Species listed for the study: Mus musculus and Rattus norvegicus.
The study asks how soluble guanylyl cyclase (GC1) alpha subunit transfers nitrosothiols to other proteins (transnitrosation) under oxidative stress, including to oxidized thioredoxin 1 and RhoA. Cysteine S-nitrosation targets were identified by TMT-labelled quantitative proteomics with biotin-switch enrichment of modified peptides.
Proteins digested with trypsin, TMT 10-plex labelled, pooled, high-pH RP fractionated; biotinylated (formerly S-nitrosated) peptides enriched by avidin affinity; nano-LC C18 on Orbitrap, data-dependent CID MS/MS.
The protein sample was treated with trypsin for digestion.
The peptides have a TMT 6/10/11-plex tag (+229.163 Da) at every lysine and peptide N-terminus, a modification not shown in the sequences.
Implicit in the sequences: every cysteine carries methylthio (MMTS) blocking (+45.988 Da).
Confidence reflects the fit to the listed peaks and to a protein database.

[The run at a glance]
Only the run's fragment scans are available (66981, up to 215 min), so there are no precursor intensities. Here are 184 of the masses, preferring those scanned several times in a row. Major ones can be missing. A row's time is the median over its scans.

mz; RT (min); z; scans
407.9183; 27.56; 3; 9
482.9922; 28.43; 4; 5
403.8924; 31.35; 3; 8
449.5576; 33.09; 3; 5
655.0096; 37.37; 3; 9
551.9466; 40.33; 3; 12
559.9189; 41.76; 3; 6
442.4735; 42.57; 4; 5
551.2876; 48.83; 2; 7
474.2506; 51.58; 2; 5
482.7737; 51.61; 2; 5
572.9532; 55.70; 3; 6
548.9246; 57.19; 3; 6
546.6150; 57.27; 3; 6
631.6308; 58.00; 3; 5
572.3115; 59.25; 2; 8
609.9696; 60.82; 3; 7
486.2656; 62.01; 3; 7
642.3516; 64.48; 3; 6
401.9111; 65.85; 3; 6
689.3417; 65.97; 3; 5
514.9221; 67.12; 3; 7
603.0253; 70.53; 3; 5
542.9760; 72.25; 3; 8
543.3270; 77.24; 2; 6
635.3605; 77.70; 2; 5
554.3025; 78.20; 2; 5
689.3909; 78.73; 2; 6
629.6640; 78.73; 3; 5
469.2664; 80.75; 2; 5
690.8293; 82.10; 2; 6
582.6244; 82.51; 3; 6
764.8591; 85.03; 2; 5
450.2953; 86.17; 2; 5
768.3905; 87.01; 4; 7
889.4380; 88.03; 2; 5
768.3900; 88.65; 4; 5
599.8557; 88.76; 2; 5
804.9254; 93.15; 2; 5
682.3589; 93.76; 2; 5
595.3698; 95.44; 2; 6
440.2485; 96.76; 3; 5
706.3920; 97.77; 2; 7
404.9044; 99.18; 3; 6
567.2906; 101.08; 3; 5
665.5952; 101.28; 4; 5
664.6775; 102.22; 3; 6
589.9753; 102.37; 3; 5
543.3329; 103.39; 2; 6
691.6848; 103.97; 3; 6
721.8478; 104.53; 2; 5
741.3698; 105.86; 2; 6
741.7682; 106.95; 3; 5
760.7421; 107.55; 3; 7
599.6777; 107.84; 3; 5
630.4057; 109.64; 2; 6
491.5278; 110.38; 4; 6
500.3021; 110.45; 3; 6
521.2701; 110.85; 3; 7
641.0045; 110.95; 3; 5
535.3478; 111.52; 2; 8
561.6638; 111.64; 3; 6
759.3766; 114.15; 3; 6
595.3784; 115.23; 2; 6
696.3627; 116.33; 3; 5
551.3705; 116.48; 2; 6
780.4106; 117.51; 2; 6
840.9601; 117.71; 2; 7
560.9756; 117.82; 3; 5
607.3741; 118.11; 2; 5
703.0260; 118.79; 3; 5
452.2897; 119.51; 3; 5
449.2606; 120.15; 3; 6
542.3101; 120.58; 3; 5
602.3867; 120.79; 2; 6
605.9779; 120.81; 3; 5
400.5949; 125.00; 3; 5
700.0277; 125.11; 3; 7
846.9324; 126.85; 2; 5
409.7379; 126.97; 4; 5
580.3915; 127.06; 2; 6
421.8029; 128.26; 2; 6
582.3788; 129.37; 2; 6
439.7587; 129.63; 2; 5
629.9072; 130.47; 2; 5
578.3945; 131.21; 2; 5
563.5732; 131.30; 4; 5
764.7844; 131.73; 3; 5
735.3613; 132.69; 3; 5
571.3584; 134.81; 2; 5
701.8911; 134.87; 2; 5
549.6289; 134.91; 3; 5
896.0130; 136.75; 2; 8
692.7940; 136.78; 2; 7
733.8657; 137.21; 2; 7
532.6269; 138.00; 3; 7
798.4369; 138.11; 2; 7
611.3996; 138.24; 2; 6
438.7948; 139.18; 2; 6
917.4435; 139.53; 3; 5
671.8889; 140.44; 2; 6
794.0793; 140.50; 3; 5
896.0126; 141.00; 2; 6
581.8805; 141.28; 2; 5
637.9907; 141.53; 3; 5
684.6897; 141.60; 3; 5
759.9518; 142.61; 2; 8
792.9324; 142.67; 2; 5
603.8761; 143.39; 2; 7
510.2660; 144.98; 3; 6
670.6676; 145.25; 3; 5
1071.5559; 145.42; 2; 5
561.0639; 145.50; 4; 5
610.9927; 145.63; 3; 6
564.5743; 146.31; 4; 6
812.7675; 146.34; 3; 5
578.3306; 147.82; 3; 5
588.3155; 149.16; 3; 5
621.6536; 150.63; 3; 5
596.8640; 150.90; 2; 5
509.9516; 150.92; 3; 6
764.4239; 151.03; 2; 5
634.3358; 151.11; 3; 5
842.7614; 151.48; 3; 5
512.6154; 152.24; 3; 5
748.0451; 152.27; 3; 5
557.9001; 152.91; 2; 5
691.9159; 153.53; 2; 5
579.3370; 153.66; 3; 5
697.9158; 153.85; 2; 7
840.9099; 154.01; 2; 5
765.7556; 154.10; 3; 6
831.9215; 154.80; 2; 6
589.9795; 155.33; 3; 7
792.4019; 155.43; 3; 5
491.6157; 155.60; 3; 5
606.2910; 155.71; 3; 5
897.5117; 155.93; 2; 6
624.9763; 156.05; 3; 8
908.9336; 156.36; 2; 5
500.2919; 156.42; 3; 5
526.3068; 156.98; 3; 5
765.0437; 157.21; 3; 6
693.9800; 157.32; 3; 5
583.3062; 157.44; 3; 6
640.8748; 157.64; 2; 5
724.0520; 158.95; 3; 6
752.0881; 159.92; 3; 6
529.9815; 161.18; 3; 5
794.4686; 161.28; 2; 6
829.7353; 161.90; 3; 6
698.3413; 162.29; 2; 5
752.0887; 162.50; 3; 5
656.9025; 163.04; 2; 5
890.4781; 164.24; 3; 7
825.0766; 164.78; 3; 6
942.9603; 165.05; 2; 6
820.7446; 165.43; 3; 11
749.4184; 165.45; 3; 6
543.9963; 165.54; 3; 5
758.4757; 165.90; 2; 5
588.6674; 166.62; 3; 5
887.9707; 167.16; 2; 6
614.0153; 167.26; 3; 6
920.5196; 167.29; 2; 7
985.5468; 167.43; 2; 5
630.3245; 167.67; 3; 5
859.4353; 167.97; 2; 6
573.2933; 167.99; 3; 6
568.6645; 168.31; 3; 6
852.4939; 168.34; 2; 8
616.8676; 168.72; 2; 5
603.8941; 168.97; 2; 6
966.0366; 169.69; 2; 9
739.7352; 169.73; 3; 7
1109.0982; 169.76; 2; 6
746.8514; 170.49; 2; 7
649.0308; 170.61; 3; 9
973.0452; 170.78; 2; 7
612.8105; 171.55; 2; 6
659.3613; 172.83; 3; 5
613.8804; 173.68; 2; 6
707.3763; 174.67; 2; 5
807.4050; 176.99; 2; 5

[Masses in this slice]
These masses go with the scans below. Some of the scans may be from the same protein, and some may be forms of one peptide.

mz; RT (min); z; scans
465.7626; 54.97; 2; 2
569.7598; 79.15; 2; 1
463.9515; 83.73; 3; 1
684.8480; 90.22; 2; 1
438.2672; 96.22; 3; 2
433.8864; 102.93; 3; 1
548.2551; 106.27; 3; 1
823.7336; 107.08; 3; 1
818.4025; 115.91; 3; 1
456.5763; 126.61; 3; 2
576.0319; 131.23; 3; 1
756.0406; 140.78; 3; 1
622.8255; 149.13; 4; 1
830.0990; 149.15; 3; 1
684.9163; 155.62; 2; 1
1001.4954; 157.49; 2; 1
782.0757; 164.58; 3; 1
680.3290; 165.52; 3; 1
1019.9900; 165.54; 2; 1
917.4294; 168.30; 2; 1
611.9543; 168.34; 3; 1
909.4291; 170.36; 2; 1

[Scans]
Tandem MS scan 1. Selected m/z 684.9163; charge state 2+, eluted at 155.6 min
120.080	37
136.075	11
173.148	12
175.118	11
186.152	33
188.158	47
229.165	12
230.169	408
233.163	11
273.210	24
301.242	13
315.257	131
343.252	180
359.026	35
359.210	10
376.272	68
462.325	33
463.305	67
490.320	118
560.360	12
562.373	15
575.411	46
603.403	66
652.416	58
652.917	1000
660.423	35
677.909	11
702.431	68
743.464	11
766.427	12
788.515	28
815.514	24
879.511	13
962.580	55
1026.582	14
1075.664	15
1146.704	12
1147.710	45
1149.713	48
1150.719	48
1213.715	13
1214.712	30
Fragment annotation:
- y1+ +K, 376.272
- y2+ +S, 463.305
- y3+ +V, 562.373
- y5+ +GM(ox), 766.427
- y6+ +I, 879.511
- y7+ +F, 1026.582
- b1+ +L, 343.252
- b2+ +F, 490.320
- b3+ +I, 603.403
- b4+ +G, 660.423
- y5-CH4SO+, 702.431
- y6-CH4SO+, 815.514
- y7-CH4SO+, 962.580
- b5-CH4SO+, 743.464
- a1+, 315.257
- a2+, 462.325
- a3+, 575.411
- prec-CH4SO++, 652.917
- imm. F, 120.080
- cleaved tag, 230.169
Candidate sequences:
- LFIGM(ox)VSK | very high, 99%
From: CUGBP Elav-like family member 2 (Celf2, Q792H5, Rattus norvegicus)

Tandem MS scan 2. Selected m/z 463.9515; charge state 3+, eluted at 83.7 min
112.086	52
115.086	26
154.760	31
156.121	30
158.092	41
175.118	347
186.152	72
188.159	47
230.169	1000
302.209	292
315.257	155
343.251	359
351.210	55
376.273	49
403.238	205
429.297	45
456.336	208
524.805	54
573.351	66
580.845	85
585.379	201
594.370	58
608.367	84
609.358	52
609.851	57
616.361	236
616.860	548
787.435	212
Fragment annotation:
- y1+ +R, 175.118
- y3++ +KA, 302.209
- y5++ +SD, 403.238
- b1+ +L, 343.251
- b2+ +L, 456.336
- b3+ +E, 585.379
- b5+ +SD, 787.435
- b7++ +KA, 608.367
- y1-NH3+, 158.092
- y4-NH3++, 351.210
- a1+, 315.257
- int KA, 429.297
- imm. R-NH3, 112.086
- cleaved tag, 230.169
Candidate sequences:
- LLESDKAR | high, 95%
From: 3-ketoacyl-CoA thiolase A, peroxisomal (Acaa1a, P21775, Rattus norvegicus)

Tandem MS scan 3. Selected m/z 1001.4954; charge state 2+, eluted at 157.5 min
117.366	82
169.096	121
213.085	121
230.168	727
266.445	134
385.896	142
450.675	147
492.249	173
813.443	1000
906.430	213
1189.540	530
Fragment annotation:
- y7+, 813.443
- b2+ +LC, 492.249
- b8+, 906.430
- b11+ +APD, 1189.540
- int AP, 169.096
- int PD, 213.085
- cleaved tag, 230.168
Candidate sequences:
- LCASGAGAAPDPAVEEIR | low, 60%
- another sequence or form | low, 40%
From: Cytosolic Fe-S cluster assembly factor NUBP1 (Nubp1, Q5I0L4, Rattus norvegicus), if the peptide is right

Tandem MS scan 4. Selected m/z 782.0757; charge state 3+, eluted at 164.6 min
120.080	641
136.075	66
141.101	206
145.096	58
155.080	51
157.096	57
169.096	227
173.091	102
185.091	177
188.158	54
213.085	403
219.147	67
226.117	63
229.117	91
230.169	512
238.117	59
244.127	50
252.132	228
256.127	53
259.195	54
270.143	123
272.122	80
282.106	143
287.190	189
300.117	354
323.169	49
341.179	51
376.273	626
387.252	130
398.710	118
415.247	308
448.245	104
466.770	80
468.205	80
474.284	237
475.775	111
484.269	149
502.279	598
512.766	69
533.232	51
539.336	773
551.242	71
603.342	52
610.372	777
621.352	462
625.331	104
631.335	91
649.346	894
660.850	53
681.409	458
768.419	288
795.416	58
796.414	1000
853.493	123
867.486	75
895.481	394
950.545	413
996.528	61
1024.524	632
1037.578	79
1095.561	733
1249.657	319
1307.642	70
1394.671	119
Fragment annotation:
- y1+ +K, 376.273
- y2+ +Y, 539.336
- y3+ +A, 610.372
- y4+ +A, 681.409
- y6+ +AT, 853.493
- y7+ +P, 950.545
- y7++, 475.775
- y8+ +S, 1037.578
- y10+ +PD, 1249.657
- y10++, 625.331
- y11++ +A, 660.850
- b1+ +G, 287.190
- b2+ +Q, 415.247
- b3+ +S, 502.279
- b4+ +F, 649.346
- b5+ +F, 796.414
- b6+ +V, 895.481
- b7+ +E, 1024.524
- b8+ +A, 1095.561
- b10+ +PD, 1307.642
- b11+ +S, 1394.671
- y7-H2O++, 466.770
- b3-H2O+, 484.269
- b4-H2O+, 631.335
- a1+, 259.195
- a2+, 387.252
- a3+, 474.284
- a4+, 621.352
- a5+, 768.419
- a6+, 867.486
- a7+, 996.528
- int AP-CO, 141.101
- int AT-CO, 145.096
- int AT-H2O, 155.080
- int SP-CO, 157.096
- int AP, 169.096
- int AT, 173.091
- int SP, 185.091
- int PD, 213.085
- int ATA-H2O, 226.117
- int VE, 229.117
- int SPA-H2O, 238.117
- int ATA, 244.127
- int PAT-H2O, 252.132
- int SPA, 256.127
- int PAT, 270.143
- int PDS-H2O, 282.106
- int PDS, 300.117
- int PATA, 341.179
- int PDSPA, 468.205
- imm. F, 120.080
- imm. Y, 136.075
- cleaved tag, 230.169
Candidate sequences:
- GQSFFVEAPDSPATAAYK | very high, 99%
From: Cytosolic Fe-S cluster assembly factor NUBP1 (Nubp1, Q5I0L4, Rattus norvegicus)

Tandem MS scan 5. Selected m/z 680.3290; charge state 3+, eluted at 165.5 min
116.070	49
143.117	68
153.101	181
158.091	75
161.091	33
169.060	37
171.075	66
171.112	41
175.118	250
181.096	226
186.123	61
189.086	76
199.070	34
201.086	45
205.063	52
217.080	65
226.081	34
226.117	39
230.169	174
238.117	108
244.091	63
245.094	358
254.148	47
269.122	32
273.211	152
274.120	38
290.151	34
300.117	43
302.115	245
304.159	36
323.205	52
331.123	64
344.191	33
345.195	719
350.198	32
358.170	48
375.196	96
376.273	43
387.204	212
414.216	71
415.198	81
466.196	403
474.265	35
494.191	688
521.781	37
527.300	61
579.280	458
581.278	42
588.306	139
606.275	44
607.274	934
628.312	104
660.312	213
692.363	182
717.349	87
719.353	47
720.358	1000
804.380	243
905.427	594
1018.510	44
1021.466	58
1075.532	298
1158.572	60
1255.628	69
Fragment annotation:
- y1+ +R, 175.118
- y2+ +E, 304.159
- y3+ +A, 375.196
- y4+ +V, 474.265
- y5+ +N, 588.306
- y6+ +E, 717.349
- y7+ +S, 804.380
- y8+ +T, 905.427
- y9+ +I, 1018.510
- y10+ +G, 1075.532
- y12++ +PM(ox), 660.312
- b1+ +D, 345.195
- b2+ +C, 494.191
- b3+ +L, 607.274
- b4+ +I, 720.358
- b7+ +PM(ox)G, 1021.466
- y1-NH3+, 158.091
- y3-NH3+, 358.170
- y11-CH4SO+, 1158.572
- y12-CH4SO+, 1255.628
- y12-CH4SO++, 628.312
- a2+, 466.196
- a3+, 579.280
- a4+, 692.363
- int GI-CO, 143.117
- int TS-CO, 161.091
- int TS-H2O, 171.075
- int GI, 171.112
- int TS, 189.086
- int SE-H2O, 199.070
- int AE, 201.086
- int M(ox)G, 205.063
- int SE, 217.080
- int EN-H2O, 226.081
- int EN, 244.091
- int PM(ox), 245.094
- int PM(ox)G, 302.115
- int SEN, 331.123
- int IPM(ox)G, 415.198
- cleaved tag, 230.169
Candidate sequences:
- DCLIPM(ox)GITSENVAER | very high, 99%
From: 3-ketoacyl-CoA thiolase A, peroxisomal (Acaa1a, P21775, Rattus norvegicus) (or a close relative)

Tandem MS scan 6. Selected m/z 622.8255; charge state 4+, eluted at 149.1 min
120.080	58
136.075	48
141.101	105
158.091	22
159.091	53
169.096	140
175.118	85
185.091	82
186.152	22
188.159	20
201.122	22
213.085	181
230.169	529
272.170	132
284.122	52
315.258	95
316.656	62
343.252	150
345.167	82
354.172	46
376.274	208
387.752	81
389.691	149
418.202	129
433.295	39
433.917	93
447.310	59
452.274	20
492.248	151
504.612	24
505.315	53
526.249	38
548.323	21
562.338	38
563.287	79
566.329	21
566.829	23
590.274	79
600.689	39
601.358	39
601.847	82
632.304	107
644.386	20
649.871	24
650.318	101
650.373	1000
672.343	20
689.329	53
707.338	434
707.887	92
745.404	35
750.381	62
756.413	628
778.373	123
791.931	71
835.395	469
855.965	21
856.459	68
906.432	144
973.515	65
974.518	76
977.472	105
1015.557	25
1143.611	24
Fragment annotation:
- y1+ +K, 376.274
- y2+ +E, 505.315
- y4++ +IR, 387.752
- y5++ +E, 452.274
- y7++ +VE, 566.329
- y8++ +A, 601.847
- y9++ +P, 650.373
- y9+++, 433.917
- y10++ +D, 707.887
- y11++ +P, 756.413
- y11+++, 504.612
- y12++ +A, 791.931
- y14++ +GA, 855.965
- b1+ +L, 343.252
- b2+ +C, 492.248
- b3+ +A, 563.287
- b4+ +S, 650.318
- b5+ +G, 707.338
- b6+ +A, 778.373
- b7+ +G, 835.395
- b8+ +A, 906.432
- b9+ +A, 977.472
- y3-NH3+, 644.386
- y6-NH3+, 1015.557
- b4-H2O+, 632.304
- b5-H2O+, 689.329
- a1+, 315.258
- a6+, 750.381
- int AP-CO, 141.101
- int AP, 169.096
- int PD-CO, 185.091
- int PD, 213.085
- int APD, 284.122
- int PAVEE, 526.249
- cleaved tag, 230.169
- y7++ isotope, 566.829
Candidate sequences:
- LCASGAGAAPDPAVEEIREK | very high, 99%
From: Cytosolic Fe-S cluster assembly factor NUBP1 (Nubp1, Q5I0L4, Rattus norvegicus)

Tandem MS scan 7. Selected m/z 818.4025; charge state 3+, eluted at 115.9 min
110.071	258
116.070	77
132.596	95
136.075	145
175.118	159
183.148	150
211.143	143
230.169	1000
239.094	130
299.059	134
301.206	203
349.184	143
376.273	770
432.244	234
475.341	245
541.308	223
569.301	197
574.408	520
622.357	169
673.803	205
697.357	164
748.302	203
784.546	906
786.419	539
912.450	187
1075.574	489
Fragment annotation:
- y1+ +K, 376.273
- y2+ +V, 475.341
- y3+ +V, 574.408
- y5+ +PI, 784.546
- b1+ +A, 301.206
- b2+ +M, 432.244
- b3+ +H, 569.301
- b4+ +Q, 697.357
- b4++, 349.184
- b6+ +SQ, 912.450
- b10++, 673.803
- b11++ +C, 748.302
- a3+, 541.308
- int PI-CO, 183.148
- int PI, 211.143
- imm. H, 110.071
- cleaved tag, 230.169
Candidate sequences:
- AMHQSQTM(ox)EGCSSPIVVK | very high, 99%
From: CUGBP Elav-like family member 2 (Celf2, Q792H5, Rattus norvegicus)

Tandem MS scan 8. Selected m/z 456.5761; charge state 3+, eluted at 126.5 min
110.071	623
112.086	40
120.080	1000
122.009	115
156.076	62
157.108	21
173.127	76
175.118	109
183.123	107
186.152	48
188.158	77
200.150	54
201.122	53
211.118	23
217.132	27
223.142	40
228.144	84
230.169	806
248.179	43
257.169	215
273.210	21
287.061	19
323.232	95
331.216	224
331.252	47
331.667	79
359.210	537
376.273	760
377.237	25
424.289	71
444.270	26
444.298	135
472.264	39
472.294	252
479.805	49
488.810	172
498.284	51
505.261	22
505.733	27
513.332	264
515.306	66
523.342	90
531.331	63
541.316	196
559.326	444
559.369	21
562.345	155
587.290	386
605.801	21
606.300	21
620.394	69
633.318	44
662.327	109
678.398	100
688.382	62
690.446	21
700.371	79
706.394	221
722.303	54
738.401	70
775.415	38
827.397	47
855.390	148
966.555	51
Fragment annotation:
- y1+ +K, 376.273
- y2+ +H, 513.332
- y2++, 257.169
- y3+ +C, 662.327
- y3++, 331.667
- y6++ +ISF, 505.261
- b1+ +E, 359.210
- b2+ +I, 472.294
- b3+ +S, 559.326
- b4+ +F, 706.394
- b5+ +C, 855.390
- b3-H2O+, 541.316
- b4-H2O+, 688.382
- a1+, 331.216
- a2+, 444.298
- a3+, 531.331
- a4+, 678.398
- a5+, 827.397
- int IS-CO, 173.127
- int IS, 201.122
- int CH, 287.061
- imm. H, 110.071
- imm. F, 120.080
- cleaved tag, 230.169
Candidate sequences:
- EISFCHK | very high, 99%
From: Cytosolic Fe-S cluster assembly factor NUBP1 (Nubp1, Q5I0L4, Rattus norvegicus)

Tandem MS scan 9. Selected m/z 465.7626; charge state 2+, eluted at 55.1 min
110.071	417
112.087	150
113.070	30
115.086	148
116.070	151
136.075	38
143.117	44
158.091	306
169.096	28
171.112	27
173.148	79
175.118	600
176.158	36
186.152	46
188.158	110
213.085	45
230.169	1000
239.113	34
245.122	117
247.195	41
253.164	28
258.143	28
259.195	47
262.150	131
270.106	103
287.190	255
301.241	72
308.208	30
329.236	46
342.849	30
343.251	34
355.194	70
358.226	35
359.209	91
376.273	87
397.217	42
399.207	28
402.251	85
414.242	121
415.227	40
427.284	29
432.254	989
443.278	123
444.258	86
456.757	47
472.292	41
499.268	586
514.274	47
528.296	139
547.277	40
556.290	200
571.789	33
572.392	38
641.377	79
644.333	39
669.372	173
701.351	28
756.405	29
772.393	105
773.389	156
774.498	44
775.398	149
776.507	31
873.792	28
Fragment annotation:
- y1+ +R, 175.118
- y2+ +S, 262.150
- y4+ +GL, 432.254
- y5+ +D, 547.277
- y6+ +P, 644.333
- b1+ +G, 287.190
- b3+ +PD, 499.268
- b4+ +G, 556.290
- b5+ +L, 669.372
- b6+ +S, 756.405
- y1-NH3+, 158.091
- y2-NH3+, 245.122
- y4-H2O+, 414.242
- y4-NH3+, 415.227
- a1+, 259.195
- a4+, 528.296
- a5+, 641.377
- prec-H2O++, 456.757
- int GL-CO, 143.117
- int GL, 171.112
- int PD, 213.085
- int GLS, 258.143
- int PDG, 270.106
- imm. R-NH3, 112.087
- cleaved tag, 230.169
Candidate sequences:
- GPDGLSR | very high, 99%
From: CUGBP Elav-like family member 2 (Celf2, Q792H5, Rattus norvegicus) (or a close relative)

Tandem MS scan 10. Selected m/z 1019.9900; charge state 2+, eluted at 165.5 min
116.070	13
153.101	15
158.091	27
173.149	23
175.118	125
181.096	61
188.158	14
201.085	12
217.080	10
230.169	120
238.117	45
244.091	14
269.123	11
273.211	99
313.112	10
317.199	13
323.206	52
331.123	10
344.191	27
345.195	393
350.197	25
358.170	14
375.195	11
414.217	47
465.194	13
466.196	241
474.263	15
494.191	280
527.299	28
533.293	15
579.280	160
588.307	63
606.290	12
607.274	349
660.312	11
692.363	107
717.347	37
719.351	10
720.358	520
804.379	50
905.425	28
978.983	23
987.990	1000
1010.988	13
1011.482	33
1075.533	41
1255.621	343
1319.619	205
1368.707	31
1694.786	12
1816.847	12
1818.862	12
Same neutral mass as scan 5, in a different charge state and at about the same time. Shared peaks include scan 5's y3+, y4+, y5+, y6+, y7+, y8+, y10+ and y12++.
Fragment annotation:
- y1+ +R, 175.118
- y3+ +AE, 375.195
- y4+ +V, 474.263
- y5+ +N, 588.307
- y6+ +E, 717.347
- y7+ +S, 804.379
- y8+ +T, 905.425
- y10+ +GI, 1075.533
- y12+ +PM(ox), 1319.619
- y12++, 660.312
- y15+ +CLI, 1694.786
- b1+ +D, 345.195
- b2+ +C, 494.191
- b3+ +L, 607.274
- b4+ +I, 720.358
- y1-NH3+, 158.091
- y3-NH3+, 358.170
- y12-CH4SO+, 1255.621
- y13-CH4SO+, 1368.707
- a1+, 317.199
- a2+, 466.196
- a3+, 579.280
- a4+, 692.363
- prec-CH4SO++, 987.990
- prec-H2O++, 1010.988
- prec-NH3++, 1011.482
- int AE, 201.085
- int SE, 217.080
- int EN, 244.091
- int SEN-H2O, 313.112
- int SEN, 331.123
- cleaved tag, 230.169
Candidate sequences:
- DCLIPM(ox)GITSENVAER | very high, 99%
From: 3-ketoacyl-CoA thiolase A, peroxisomal (Acaa1a, P21775, Rattus norvegicus) (or a close relative)

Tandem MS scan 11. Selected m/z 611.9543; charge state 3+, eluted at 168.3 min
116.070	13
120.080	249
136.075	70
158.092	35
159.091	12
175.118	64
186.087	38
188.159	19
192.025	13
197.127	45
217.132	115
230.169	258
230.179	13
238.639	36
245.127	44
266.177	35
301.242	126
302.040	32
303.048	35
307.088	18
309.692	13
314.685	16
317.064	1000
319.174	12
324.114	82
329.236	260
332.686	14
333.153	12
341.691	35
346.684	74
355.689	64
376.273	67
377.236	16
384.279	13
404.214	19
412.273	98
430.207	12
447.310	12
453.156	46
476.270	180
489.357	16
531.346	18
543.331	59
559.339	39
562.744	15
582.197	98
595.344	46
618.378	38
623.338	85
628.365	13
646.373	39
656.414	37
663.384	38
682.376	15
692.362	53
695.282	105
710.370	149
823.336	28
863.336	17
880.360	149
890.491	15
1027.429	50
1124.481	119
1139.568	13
Fragment annotation:
- y1+ +R, 175.118
- y2+ +C, 324.114
- y3+ +E, 453.156
- y4+ +E, 582.197
- y5+ +I, 695.282
- y6+ +Q, 823.336
- y7+ +G, 880.360
- y8+ +F, 1027.429
- y9+ +P, 1124.481
- y9++, 562.744
- b1+ +V, 329.236
- b2+ +M(ox), 476.270
- b3+ +F, 623.338
- b4+ +S, 710.370
- b8+, 1139.568
- y1-NH3+, 158.092
- y2-NH3+, 307.088
- y7-NH3+, 863.336
- b2-CH4SO+, 412.273
- b3-CH4SO+, 559.339
- b4-CH4SO+, 646.373
- b4-H2O+, 692.362
- b6-CH4SO+, 890.491
- a1+, 301.242
- a3+, 595.344
- a4+, 682.376
- int GQ, 186.087
- int PF-CO, 217.132
- int PF, 245.127
- int FGQ, 333.153
- int PFGQ, 430.207
- imm. F, 120.080
- cleaved tag, 230.169
Candidate sequences:
- VM(ox)FSPFGQIEECR | very high, 99%
From: CUGBP Elav-like family member 2 (Celf2, Q792H5, Rattus norvegicus)

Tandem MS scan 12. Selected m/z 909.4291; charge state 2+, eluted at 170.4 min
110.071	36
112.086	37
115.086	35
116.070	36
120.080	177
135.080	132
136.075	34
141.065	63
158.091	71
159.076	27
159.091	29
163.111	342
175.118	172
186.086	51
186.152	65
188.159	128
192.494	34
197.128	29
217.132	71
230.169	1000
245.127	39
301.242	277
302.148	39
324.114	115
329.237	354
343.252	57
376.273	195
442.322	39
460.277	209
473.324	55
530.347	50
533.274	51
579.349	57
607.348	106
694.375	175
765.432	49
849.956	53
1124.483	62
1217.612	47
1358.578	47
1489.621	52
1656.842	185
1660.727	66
Compared with scan 11, this peptide measures about 16.00 Da lighter. Recurring here: scan 11's b1+, y1+, y2+ and y9+. Shifted by that mass: that scan's b2+ to 460.277, b3+ to 607.348, b4+ to 694.375.
Fragment annotation:
- y1+ +R, 175.118
- y2+ +C, 324.114
- y9+, 1124.483
- y11+ +FS, 1358.578
- y12+ +M, 1489.621
- b1+ +V, 329.237
- b2+ +M, 460.277
- b3+ +F, 607.348
- b4+ +S, 694.375
- y1-NH3+, 158.091
- a1+, 301.242
- a3+, 579.349
- int PFG, 302.148
- imm. R-NH3, 112.086
- imm. F, 120.080
- cleaved tag, 230.169
Candidate sequences:
- VMFSPFGQIEECR | very high, 99%
From: CUGBP Elav-like family member 2 (Celf2, Q792H5, Rattus norvegicus)

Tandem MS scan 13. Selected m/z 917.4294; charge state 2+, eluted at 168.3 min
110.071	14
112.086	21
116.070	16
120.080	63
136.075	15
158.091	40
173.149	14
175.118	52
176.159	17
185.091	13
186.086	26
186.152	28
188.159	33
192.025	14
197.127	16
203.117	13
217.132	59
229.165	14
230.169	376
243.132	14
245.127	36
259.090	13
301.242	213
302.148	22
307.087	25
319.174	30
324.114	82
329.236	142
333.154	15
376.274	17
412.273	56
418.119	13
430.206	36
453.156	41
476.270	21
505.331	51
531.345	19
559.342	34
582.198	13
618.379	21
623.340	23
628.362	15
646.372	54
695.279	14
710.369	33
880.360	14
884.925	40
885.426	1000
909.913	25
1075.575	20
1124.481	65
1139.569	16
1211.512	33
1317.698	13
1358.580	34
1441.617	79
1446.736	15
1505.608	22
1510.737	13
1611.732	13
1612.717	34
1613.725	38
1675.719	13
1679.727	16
Same neutral mass as scan 11, at another charge and at about the same time. The peaks in common include scan 11's b8+, y1+, y2+, y3+, y4+, y5+, y7+ and y9+.
Fragment annotation:
- y1+ +R, 175.118
- y2+ +C, 324.114
- y3+ +E, 453.156
- y4+ +E, 582.198
- y5+ +I, 695.279
- y7+ +GQ, 880.360
- y9+ +PF, 1124.481
- y10+ +S, 1211.512
- y11+ +F, 1358.580
- y12+ +M(ox), 1505.608
- b1+ +V, 329.236
- b2+ +M(ox), 476.270
- b3+ +F, 623.340
- b4+ +S, 710.369
- b8+, 1139.569
- b11+ +IEE, 1510.737
- y1-NH3+, 158.091
- y2-NH3+, 307.087
- y12-CH4SO+, 1441.617
- b2-CH4SO+, 412.273
- b3-CH4SO+, 559.342
- b4-CH4SO+, 646.372
- b8-CH4SO+, 1075.575
- b10-CH4SO+, 1317.698
- b11-CH4SO+, 1446.736
- a1+, 301.242
- prec-CH4SO++, 885.426
- int PFG, 302.148
- int FGQ, 333.154
- int PFGQ, 430.206
- imm. R-NH3, 112.086
- imm. F, 120.080
- cleaved tag, 230.169
Candidate sequences:
- VM(ox)FSPFGQIEECR | very high, 99%
From: CUGBP Elav-like family member 2 (Celf2, Q792H5, Rattus norvegicus)

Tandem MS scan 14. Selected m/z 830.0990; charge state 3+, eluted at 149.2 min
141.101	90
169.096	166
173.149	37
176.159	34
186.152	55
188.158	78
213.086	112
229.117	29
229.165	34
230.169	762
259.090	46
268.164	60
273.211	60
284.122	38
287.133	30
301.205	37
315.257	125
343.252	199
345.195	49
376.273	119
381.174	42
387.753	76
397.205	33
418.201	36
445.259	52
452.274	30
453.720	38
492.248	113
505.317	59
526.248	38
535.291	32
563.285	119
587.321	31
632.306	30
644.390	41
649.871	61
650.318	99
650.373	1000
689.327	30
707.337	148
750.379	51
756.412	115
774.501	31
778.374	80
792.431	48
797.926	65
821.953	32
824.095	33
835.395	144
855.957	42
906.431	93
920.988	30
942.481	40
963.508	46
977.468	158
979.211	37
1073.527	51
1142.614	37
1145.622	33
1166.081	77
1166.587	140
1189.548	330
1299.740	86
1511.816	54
The same neutral mass as scan 6, in a different charge state and at about the same time. Recurring here: that scan's b9+, y1+, y2+, y4++, y5++, y9++, y11++ and y14++.
Fragment annotation:
- y1+ +K, 376.273
- y2+ +E, 505.317
- y4+ +IR, 774.501
- y4++, 387.753
- y5++ +E, 452.274
- y9+, 1299.740
- y9++, 650.373
- y11+ +PD, 1511.816
- y11++, 756.412
- y14++ +GAA, 855.957
- y17++ +SGA, 963.508
- y19++ +CA, 1073.527
- b1+ +L, 343.252
- b2+ +C, 492.248
- b3+ +A, 563.285
- b4+ +S, 650.318
- b5+ +G, 707.337
- b6+ +A, 778.374
- b7+ +G, 835.395
- b8+ +A, 906.431
- b9+ +A, 977.468
- b11+ +PD, 1189.548
- y3-NH3+, 644.390
- b4-H2O+, 632.306
- b5-H2O+, 689.327
- a1+, 315.257
- a3+, 535.291
- a6+, 750.379
- prec-H2O+++, 824.095
- int AP-CO, 141.101
- int AP, 169.096
- int PD, 213.086
- int VE, 229.117
- int EE, 259.090
- int PAV, 268.164
- int APD, 284.122
- int ASGA, 287.133
- int APDP, 381.174
- int PAVE, 397.205
- int PAVEE, 526.248
- cleaved tag, 230.169
Candidate sequences:
- LCASGAGAAPDPAVEEIREK | very high, 99%
From: Cytosolic Fe-S cluster assembly factor NUBP1 (Nubp1, Q5I0L4, Rattus norvegicus)

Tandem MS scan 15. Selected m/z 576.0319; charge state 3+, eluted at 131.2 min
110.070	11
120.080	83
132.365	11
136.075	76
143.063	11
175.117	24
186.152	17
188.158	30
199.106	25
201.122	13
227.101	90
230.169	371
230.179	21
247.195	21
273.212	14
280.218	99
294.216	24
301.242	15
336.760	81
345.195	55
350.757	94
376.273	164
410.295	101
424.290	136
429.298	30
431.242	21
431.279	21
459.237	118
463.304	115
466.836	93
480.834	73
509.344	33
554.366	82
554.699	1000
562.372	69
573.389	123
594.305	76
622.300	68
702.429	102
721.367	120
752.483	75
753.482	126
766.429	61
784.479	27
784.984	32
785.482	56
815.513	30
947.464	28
Relative to scan 1, the neutral mass is about 357.26 Da heavier. Recurring here: scan 1's y1+, y2+, y3+ and y5+.
Fragment annotation:
- y1+ +K, 376.273
- y2+ +S, 463.304
- y3+ +V, 562.372
- y5+ +GM(ox), 766.429
- b1++ +K, 294.216
- b2++ +L, 350.757
- b3++ +F, 424.290
- b4++ +I, 480.834
- b5++ +G, 509.344
- y5-CH4SO+, 702.429
- y6-CH4SO+, 815.513
- prec-CH4SO+++, 554.699
- imm. F, 120.080
- cleaved tag, 230.169
Candidate sequences:
- KLFIGM(ox)VSK | very high, 99%
From: CUGBP Elav-like family member 2 (Celf2, Q792H5, Rattus norvegicus)

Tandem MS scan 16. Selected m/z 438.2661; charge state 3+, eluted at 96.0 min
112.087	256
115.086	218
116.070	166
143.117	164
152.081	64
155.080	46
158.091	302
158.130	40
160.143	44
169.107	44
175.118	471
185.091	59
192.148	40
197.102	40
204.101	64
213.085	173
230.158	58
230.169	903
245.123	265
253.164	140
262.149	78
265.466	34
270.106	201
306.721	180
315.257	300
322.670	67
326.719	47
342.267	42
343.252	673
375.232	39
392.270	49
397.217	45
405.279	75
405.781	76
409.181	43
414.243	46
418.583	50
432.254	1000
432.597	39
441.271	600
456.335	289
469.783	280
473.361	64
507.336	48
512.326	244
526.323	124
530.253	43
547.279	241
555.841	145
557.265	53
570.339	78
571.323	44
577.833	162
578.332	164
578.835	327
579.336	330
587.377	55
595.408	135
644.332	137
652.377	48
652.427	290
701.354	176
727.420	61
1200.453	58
Relative to scan 9, this peptide measures about 382.27 Da heavier. Recurring here: that scan's y1+, y2+, y4+, y5+ and y6+.
Fragment annotation:
- y1+ +R, 175.118
- y2+ +S, 262.149
- y3+ +L, 375.232
- y4+ +G, 432.254
- y5+ +D, 547.279
- y6+ +P, 644.332
- y6++, 322.670
- y7+ +G, 701.354
- b1+ +I, 343.252
- b2+ +L, 456.335
- b3++ +R, 306.721
- b6++ +GPD, 441.271
- b7++ +G, 469.783
- b8++ +L, 526.323
- y1-NH3+, 158.091
- y2-NH3+, 245.123
- y4-H2O+, 414.243
- y5-NH3+, 530.253
- b3-NH3+, 595.408
- b4-NH3+, 652.427
- b4-NH3++, 326.719
- a1+, 315.257
- int GP, 155.080
- int PD-CO, 185.091
- int PD, 213.085
- int GPD, 270.106
- imm. R-NH3, 112.087
- cleaved tag, 230.169
Candidate sequences:
- ILRGPDGLSR | very high, 99%
From: CUGBP Elav-like family member 2 (Celf2, Q792H5, Rattus norvegicus) (or a close relative)

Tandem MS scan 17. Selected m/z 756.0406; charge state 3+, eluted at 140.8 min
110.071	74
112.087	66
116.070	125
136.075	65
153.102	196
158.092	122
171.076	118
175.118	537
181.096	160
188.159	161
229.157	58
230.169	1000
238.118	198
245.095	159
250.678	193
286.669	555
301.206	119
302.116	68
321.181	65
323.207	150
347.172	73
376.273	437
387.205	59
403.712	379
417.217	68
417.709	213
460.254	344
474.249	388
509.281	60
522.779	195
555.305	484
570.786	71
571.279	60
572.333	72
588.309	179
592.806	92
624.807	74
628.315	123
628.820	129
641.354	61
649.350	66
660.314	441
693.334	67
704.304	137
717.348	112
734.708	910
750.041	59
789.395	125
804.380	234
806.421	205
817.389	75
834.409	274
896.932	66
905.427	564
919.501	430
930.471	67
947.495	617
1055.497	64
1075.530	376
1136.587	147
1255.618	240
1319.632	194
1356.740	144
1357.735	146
Against scan 10, this peptide measures about 227.13 Da heavier. Shared peaks include that scan's y1+, y5+, y6+, y7+, y8+, y10+, y12+ and y12++. Moved by the same mass: scan 10's b1+ to 572.333 (b3+ here), b3+ to 834.409 (b5+ here), b4+ to 947.495 (b6+ here).
Fragment annotation:
- y1+ +R, 175.118
- y5+, 588.309
- y6+ +E, 717.348
- y7+ +S, 804.380
- y8+ +T, 905.427
- y10+ +GI, 1075.530
- y12+ +PM(ox), 1319.632
- y12++, 660.314
- b1+ +A, 301.206
- b2++ +R, 229.157
- b3+ +D, 572.333
- b3++, 286.669
- b5+ +CL, 834.409
- b5++, 417.709
- b6+ +I, 947.495
- b6++, 474.249
- b7++ +P, 522.779
- b9++ +M(ox)G, 624.807
- b14++, 896.932
- y1-NH3+, 158.092
- y5-NH3+, 571.279
- y12-CH4SO+, 1255.618
- y12-CH4SO++, 628.315
- b3-NH3+, 555.305
- b4-NH3+, 704.304
- b5-NH3+, 817.389
- b6-NH3+, 930.471
- a5+, 806.421
- a6+, 919.501
- prec-CH4SO+++, 734.708
- prec-H2O+++, 750.041
- int PM(ox), 245.095
- int PM(ox)G, 302.116
- imm. R-NH3, 112.087
- cleaved tag, 230.169
- y12-CH4SO++ isotope, 628.820
Candidate sequences:
- ARDCLIPM(ox)GITSENVAER | very high, 99%
From: 3-ketoacyl-CoA thiolase A, peroxisomal (Acaa1a, P21775, Rattus norvegicus) (or a close relative)

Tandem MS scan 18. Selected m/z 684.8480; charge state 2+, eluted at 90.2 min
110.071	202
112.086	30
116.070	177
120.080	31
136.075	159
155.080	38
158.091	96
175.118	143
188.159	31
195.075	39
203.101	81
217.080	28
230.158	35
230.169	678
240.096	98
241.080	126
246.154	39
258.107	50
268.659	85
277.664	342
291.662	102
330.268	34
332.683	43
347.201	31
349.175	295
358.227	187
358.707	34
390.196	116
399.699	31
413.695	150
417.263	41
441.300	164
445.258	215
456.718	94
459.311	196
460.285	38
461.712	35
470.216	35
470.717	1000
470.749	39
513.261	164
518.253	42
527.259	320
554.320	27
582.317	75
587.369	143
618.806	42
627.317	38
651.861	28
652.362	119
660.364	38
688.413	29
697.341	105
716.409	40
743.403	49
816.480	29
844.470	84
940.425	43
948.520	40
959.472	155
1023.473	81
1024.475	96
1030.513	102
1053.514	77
Fragment annotation:
- y1+ +P, 116.070
- y2+ +S, 203.101
- b1+ +Q, 358.227
- b2+ +S, 445.258
- b3+ +H, 582.317
- b4+ +D, 697.341
- b5++ +E, 413.695
- b6+ +N, 940.425
- b6++, 470.717
- b7+ +L, 1053.514
- b7++, 527.259
- b9++ +IS, 627.317
- b6-H2O++, 461.712
- b7-H2O++, 518.253
- b9-NH3++, 618.806
- a2+, 417.263
- a3+, 554.320
- imm. H, 110.071
- cleaved tag, 230.169
Candidate sequences:
- QSHDENLISP | very high, 99%
From: Cytosolic Fe-S cluster assembly factor NUBP1 (Nubp1, Q5I0L4, Rattus norvegicus)

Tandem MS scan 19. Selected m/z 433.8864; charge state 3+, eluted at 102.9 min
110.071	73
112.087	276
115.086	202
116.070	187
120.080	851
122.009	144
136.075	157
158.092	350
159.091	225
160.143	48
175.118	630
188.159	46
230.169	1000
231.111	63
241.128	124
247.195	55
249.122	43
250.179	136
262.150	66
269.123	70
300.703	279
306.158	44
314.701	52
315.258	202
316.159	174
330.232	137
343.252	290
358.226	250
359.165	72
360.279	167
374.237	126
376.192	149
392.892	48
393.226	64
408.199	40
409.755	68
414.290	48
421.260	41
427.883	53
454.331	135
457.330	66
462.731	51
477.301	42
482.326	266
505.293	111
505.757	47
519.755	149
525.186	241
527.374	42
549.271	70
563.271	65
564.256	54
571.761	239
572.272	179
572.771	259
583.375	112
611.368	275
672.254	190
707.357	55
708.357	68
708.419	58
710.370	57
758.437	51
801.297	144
Fragment annotation:
- y1+ +R, 175.118
- y2+ +S, 262.150
- y3+ +N, 376.192
- y4+ +C, 525.186
- y5+ +F, 672.254
- y6+ +E, 801.297
- b1+ +I, 343.252
- b2++ +R, 250.179
- b3++ +E, 314.701
- b5++ +FC, 462.731
- b6++ +N, 519.755
- b7++ +S, 563.271
- y1-NH3+, 158.092
- y3-NH3+, 359.165
- b2-NH3+, 482.326
- b3-NH3+, 611.368
- b4-NH3+, 758.437
- a1+, 315.258
- prec-H2O+++, 427.883
- imm. R-NH3, 112.087
- imm. F, 120.080
- cleaved tag, 230.169
Candidate sequences:
- IREFCNSR | very high, 99%
From: Cytosolic Fe-S cluster assembly factor NUBP1 (Nubp1, Q5I0L4, Rattus norvegicus)

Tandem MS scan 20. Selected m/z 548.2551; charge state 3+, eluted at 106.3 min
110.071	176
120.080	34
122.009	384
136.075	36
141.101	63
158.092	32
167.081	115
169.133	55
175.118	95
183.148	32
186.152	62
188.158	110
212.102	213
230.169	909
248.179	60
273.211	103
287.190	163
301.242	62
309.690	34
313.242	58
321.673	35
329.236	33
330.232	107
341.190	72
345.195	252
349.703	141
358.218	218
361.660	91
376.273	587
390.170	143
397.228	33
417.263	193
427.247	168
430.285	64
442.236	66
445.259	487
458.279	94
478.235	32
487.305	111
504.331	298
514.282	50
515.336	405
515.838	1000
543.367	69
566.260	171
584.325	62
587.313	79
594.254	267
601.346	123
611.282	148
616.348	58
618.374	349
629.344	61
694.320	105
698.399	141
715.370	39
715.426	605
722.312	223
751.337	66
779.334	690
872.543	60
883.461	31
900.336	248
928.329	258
Fragment annotation:
- y1+ +K, 376.273
- y2+ +Q, 504.331
- y3+ +N, 618.374
- y3++, 309.690
- y4+ +P, 715.426
- y4++, 358.218
- b1+ +G, 287.190
- b3+ +AS, 445.259
- b4+ +C, 594.254
- b5+ +Q, 722.312
- b6+ +G, 779.334
- b7+ +C, 928.329
- y2-NH3+, 487.305
- y3-NH3+, 601.346
- y4-NH3+, 698.399
- y4-NH3++, 349.703
- b3-H2O+, 427.247
- a2+, 330.232
- a3+, 417.263
- a4+, 566.260
- a5+, 694.320
- a6+, 751.337
- a7+, 900.336
- int PN, 212.102
- cleaved tag, 230.169
Candidate sequences:
- GASCQGCPNQK | very high, 99%
From: Cytosolic Fe-S cluster assembly factor NUBP1 (Nubp1, Q5I0L4, Rattus norvegicus)

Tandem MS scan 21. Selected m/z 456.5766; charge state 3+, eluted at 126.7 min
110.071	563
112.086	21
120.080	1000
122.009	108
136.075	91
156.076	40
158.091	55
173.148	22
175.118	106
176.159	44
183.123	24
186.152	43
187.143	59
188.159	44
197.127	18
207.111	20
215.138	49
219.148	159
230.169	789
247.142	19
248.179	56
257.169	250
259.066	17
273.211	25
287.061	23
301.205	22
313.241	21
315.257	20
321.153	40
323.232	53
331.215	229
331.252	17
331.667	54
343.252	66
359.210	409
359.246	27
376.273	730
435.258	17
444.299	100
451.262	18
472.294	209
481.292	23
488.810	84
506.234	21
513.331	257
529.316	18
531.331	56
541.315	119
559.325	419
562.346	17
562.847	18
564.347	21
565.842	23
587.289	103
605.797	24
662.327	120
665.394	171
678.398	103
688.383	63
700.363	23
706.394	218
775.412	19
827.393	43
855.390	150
The same precursor as scan 8 and at about the same time. The peaks in common include that scan's b3+, b4+, b5+, y1+, y2+, y2++, y3+ and y3++.
Fragment annotation:
- y1+ +K, 376.273
- y2+ +H, 513.331
- y2++, 257.169
- y3+ +C, 662.327
- y3++, 331.667
- b1+ +E, 359.210
- b2+ +I, 472.294
- b3+ +S, 559.325
- b4+ +F, 706.394
- b5+ +C, 855.390
- y1-NH3+, 359.246
- b3-H2O+, 541.315
- b4-H2O+, 688.383
- a1+, 331.215
- a2+, 444.299
- a3+, 531.331
- a4+, 678.398
- a5+, 827.393
- int CH-CO, 259.066
- int CH, 287.061
- imm. H, 110.071
- imm. F, 120.080
- cleaved tag, 230.169
Candidate sequences:
- EISFCHK | very high, 99%
From: Cytosolic Fe-S cluster assembly factor NUBP1 (Nubp1, Q5I0L4, Rattus norvegicus)

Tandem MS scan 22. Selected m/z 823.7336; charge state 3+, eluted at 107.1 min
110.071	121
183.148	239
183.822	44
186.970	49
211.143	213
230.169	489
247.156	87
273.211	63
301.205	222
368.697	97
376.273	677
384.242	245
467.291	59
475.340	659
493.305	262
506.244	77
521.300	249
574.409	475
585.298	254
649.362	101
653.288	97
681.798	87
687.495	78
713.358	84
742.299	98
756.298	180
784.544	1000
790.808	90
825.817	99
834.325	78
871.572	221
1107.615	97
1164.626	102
Compared with scan 7, the neutral mass is about 15.99 Da heavier. Recurring here: scan 7's b1+, y1+, y2+, y3+ and y5+. Shifted by that mass, divided by the ion's charge: that scan's b3+ to 585.298, b4+ to 713.358, b10++ to 681.798, b11++ to 756.298.
Fragment annotation:
- y1+ +K, 376.273
- y2+ +V, 475.340
- y3+ +V, 574.409
- y4+ +I, 687.495
- y5+ +P, 784.544
- y6+ +S, 871.572
- y9+ +GCS, 1164.626
- b1+ +A, 301.205
- b3+ +M(ox)H, 585.298
- b4+ +Q, 713.358
- b9++, 653.288
- b10++ +G, 681.798
- b11++ +C, 756.298
- b2-CH4SO+, 384.242
- b3-CH4SO+, 521.300
- b4-CH4SO+, 649.362
- b7-H2O++, 506.244
- b12-H2O++, 790.808
- b13-H2O++, 834.325
- a1+, 273.211
- int PI-CO, 183.148
- int PI, 211.143
- imm. H, 110.071
- cleaved tag, 230.169
Candidate sequences:
- AM(ox)HQSQTM(ox)EGCSSPIVVK | very high, 99%
From: CUGBP Elav-like family member 2 (Celf2, Q792H5, Rattus norvegicus)

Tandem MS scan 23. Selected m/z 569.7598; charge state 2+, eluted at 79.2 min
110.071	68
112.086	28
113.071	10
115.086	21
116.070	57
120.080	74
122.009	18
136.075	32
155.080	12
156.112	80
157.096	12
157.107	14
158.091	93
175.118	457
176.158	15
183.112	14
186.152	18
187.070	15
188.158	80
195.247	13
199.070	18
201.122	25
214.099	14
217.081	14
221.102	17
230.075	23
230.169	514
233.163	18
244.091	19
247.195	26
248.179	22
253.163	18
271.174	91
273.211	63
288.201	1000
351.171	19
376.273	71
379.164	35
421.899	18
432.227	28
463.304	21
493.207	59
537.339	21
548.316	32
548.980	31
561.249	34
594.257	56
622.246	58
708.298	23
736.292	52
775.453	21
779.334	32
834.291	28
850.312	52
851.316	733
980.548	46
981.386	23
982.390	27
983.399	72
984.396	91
Fragment annotation:
- y1+ +R, 175.118
- y2+ +I, 288.201
- b1+ +C, 379.164
- b2+ +N, 493.207
- b3+ +E, 622.246
- b4+ +N, 736.292
- b5+ +D, 851.316
- y1-H2O+, 157.107
- y1-NH3+, 158.091
- y2-NH3+, 271.174
- b5-NH3+, 834.291
- a1+, 351.171
- a3+, 594.257
- a4+, 708.298
- prec-NH3++, 561.249
- int ND, 230.075
- int NE, 244.091
- imm. R-NH3, 112.086
- cleaved tag, 230.169
Candidate sequences:
- CNENDIR | very high, 98%
From: CUGBP Elav-like family member 2 (Celf2, Q792H5, Rattus norvegicus)

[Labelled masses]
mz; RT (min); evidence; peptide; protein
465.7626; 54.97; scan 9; GPDGLSR; Celf2 (or a close relative)
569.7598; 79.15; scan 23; CNENDIR; Celf2
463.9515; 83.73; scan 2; LLESDKAR; Acaa1a
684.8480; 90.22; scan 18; QSHDENLISP; Nubp1
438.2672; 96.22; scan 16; ILRGPDGLSR; Celf2 (or a close relative)
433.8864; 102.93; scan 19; IREFCNSR; Nubp1
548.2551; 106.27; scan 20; GASCQGCPNQK; Nubp1
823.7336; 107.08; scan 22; AM(ox)HQSQTM(ox)EGCSSPIVVK; Celf2
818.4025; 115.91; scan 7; AMHQSQTM(ox)EGCSSPIVVK; Celf2
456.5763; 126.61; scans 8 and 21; EISFCHK; Nubp1
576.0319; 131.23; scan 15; KLFIGM(ox)VSK; Celf2
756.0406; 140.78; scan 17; ARDCLIPM(ox)GITSENVAER; Acaa1a (or a close relative)
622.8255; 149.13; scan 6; LCASGAGAAPDPAVEEIREK; Nubp1
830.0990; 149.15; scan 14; LCASGAGAAPDPAVEEIREK; Nubp1
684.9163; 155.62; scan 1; LFIGM(ox)VSK; Celf2
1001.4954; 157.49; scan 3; LCASGAGAAPDPAVEEIR (uncertain); Nubp1, if the peptide is right
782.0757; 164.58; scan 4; GQSFFVEAPDSPATAAYK; Nubp1
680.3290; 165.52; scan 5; DCLIPM(ox)GITSENVAER; Acaa1a (or a close relative)
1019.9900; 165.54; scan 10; DCLIPM(ox)GITSENVAER; Acaa1a (or a close relative)
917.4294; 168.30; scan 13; VM(ox)FSPFGQIEECR; Celf2
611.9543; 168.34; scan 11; VM(ox)FSPFGQIEECR; Celf2
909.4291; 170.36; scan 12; VMFSPFGQIEECR; Celf2

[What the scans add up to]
- Scans 1, 7, 9, 11, 12, 13, 15, 16, 22 and 23: 7 peptides of CUGBP Elav-like family member 2 (Celf2, Q792H5, Rattus norvegicus). These scans cover residues 133-141, 143-172 and 191-208 of its 508 residues. 2 of the peptides could also come from a close relative.
- Scans 2, 5, 10 and 17: 3 peptides of 3-ketoacyl-CoA thiolase A, peroxisomal (Acaa1a, P21775, Rattus norvegicus). These scans cover residues 178-201 of its 434 residues. 2 of the peptides could also come from a close relative.
- Scans 4, 6, 8, 14, 18, 19, 20 and 21: 6 peptides of Cytosolic Fe-S cluster assembly factor NUBP1 (Nubp1, Q5I0L4, Rattus norvegicus). These scans cover residues 19-49, 212-218, 280-297 and 303-320 of its 320 residues. Scan 3 may belong here too.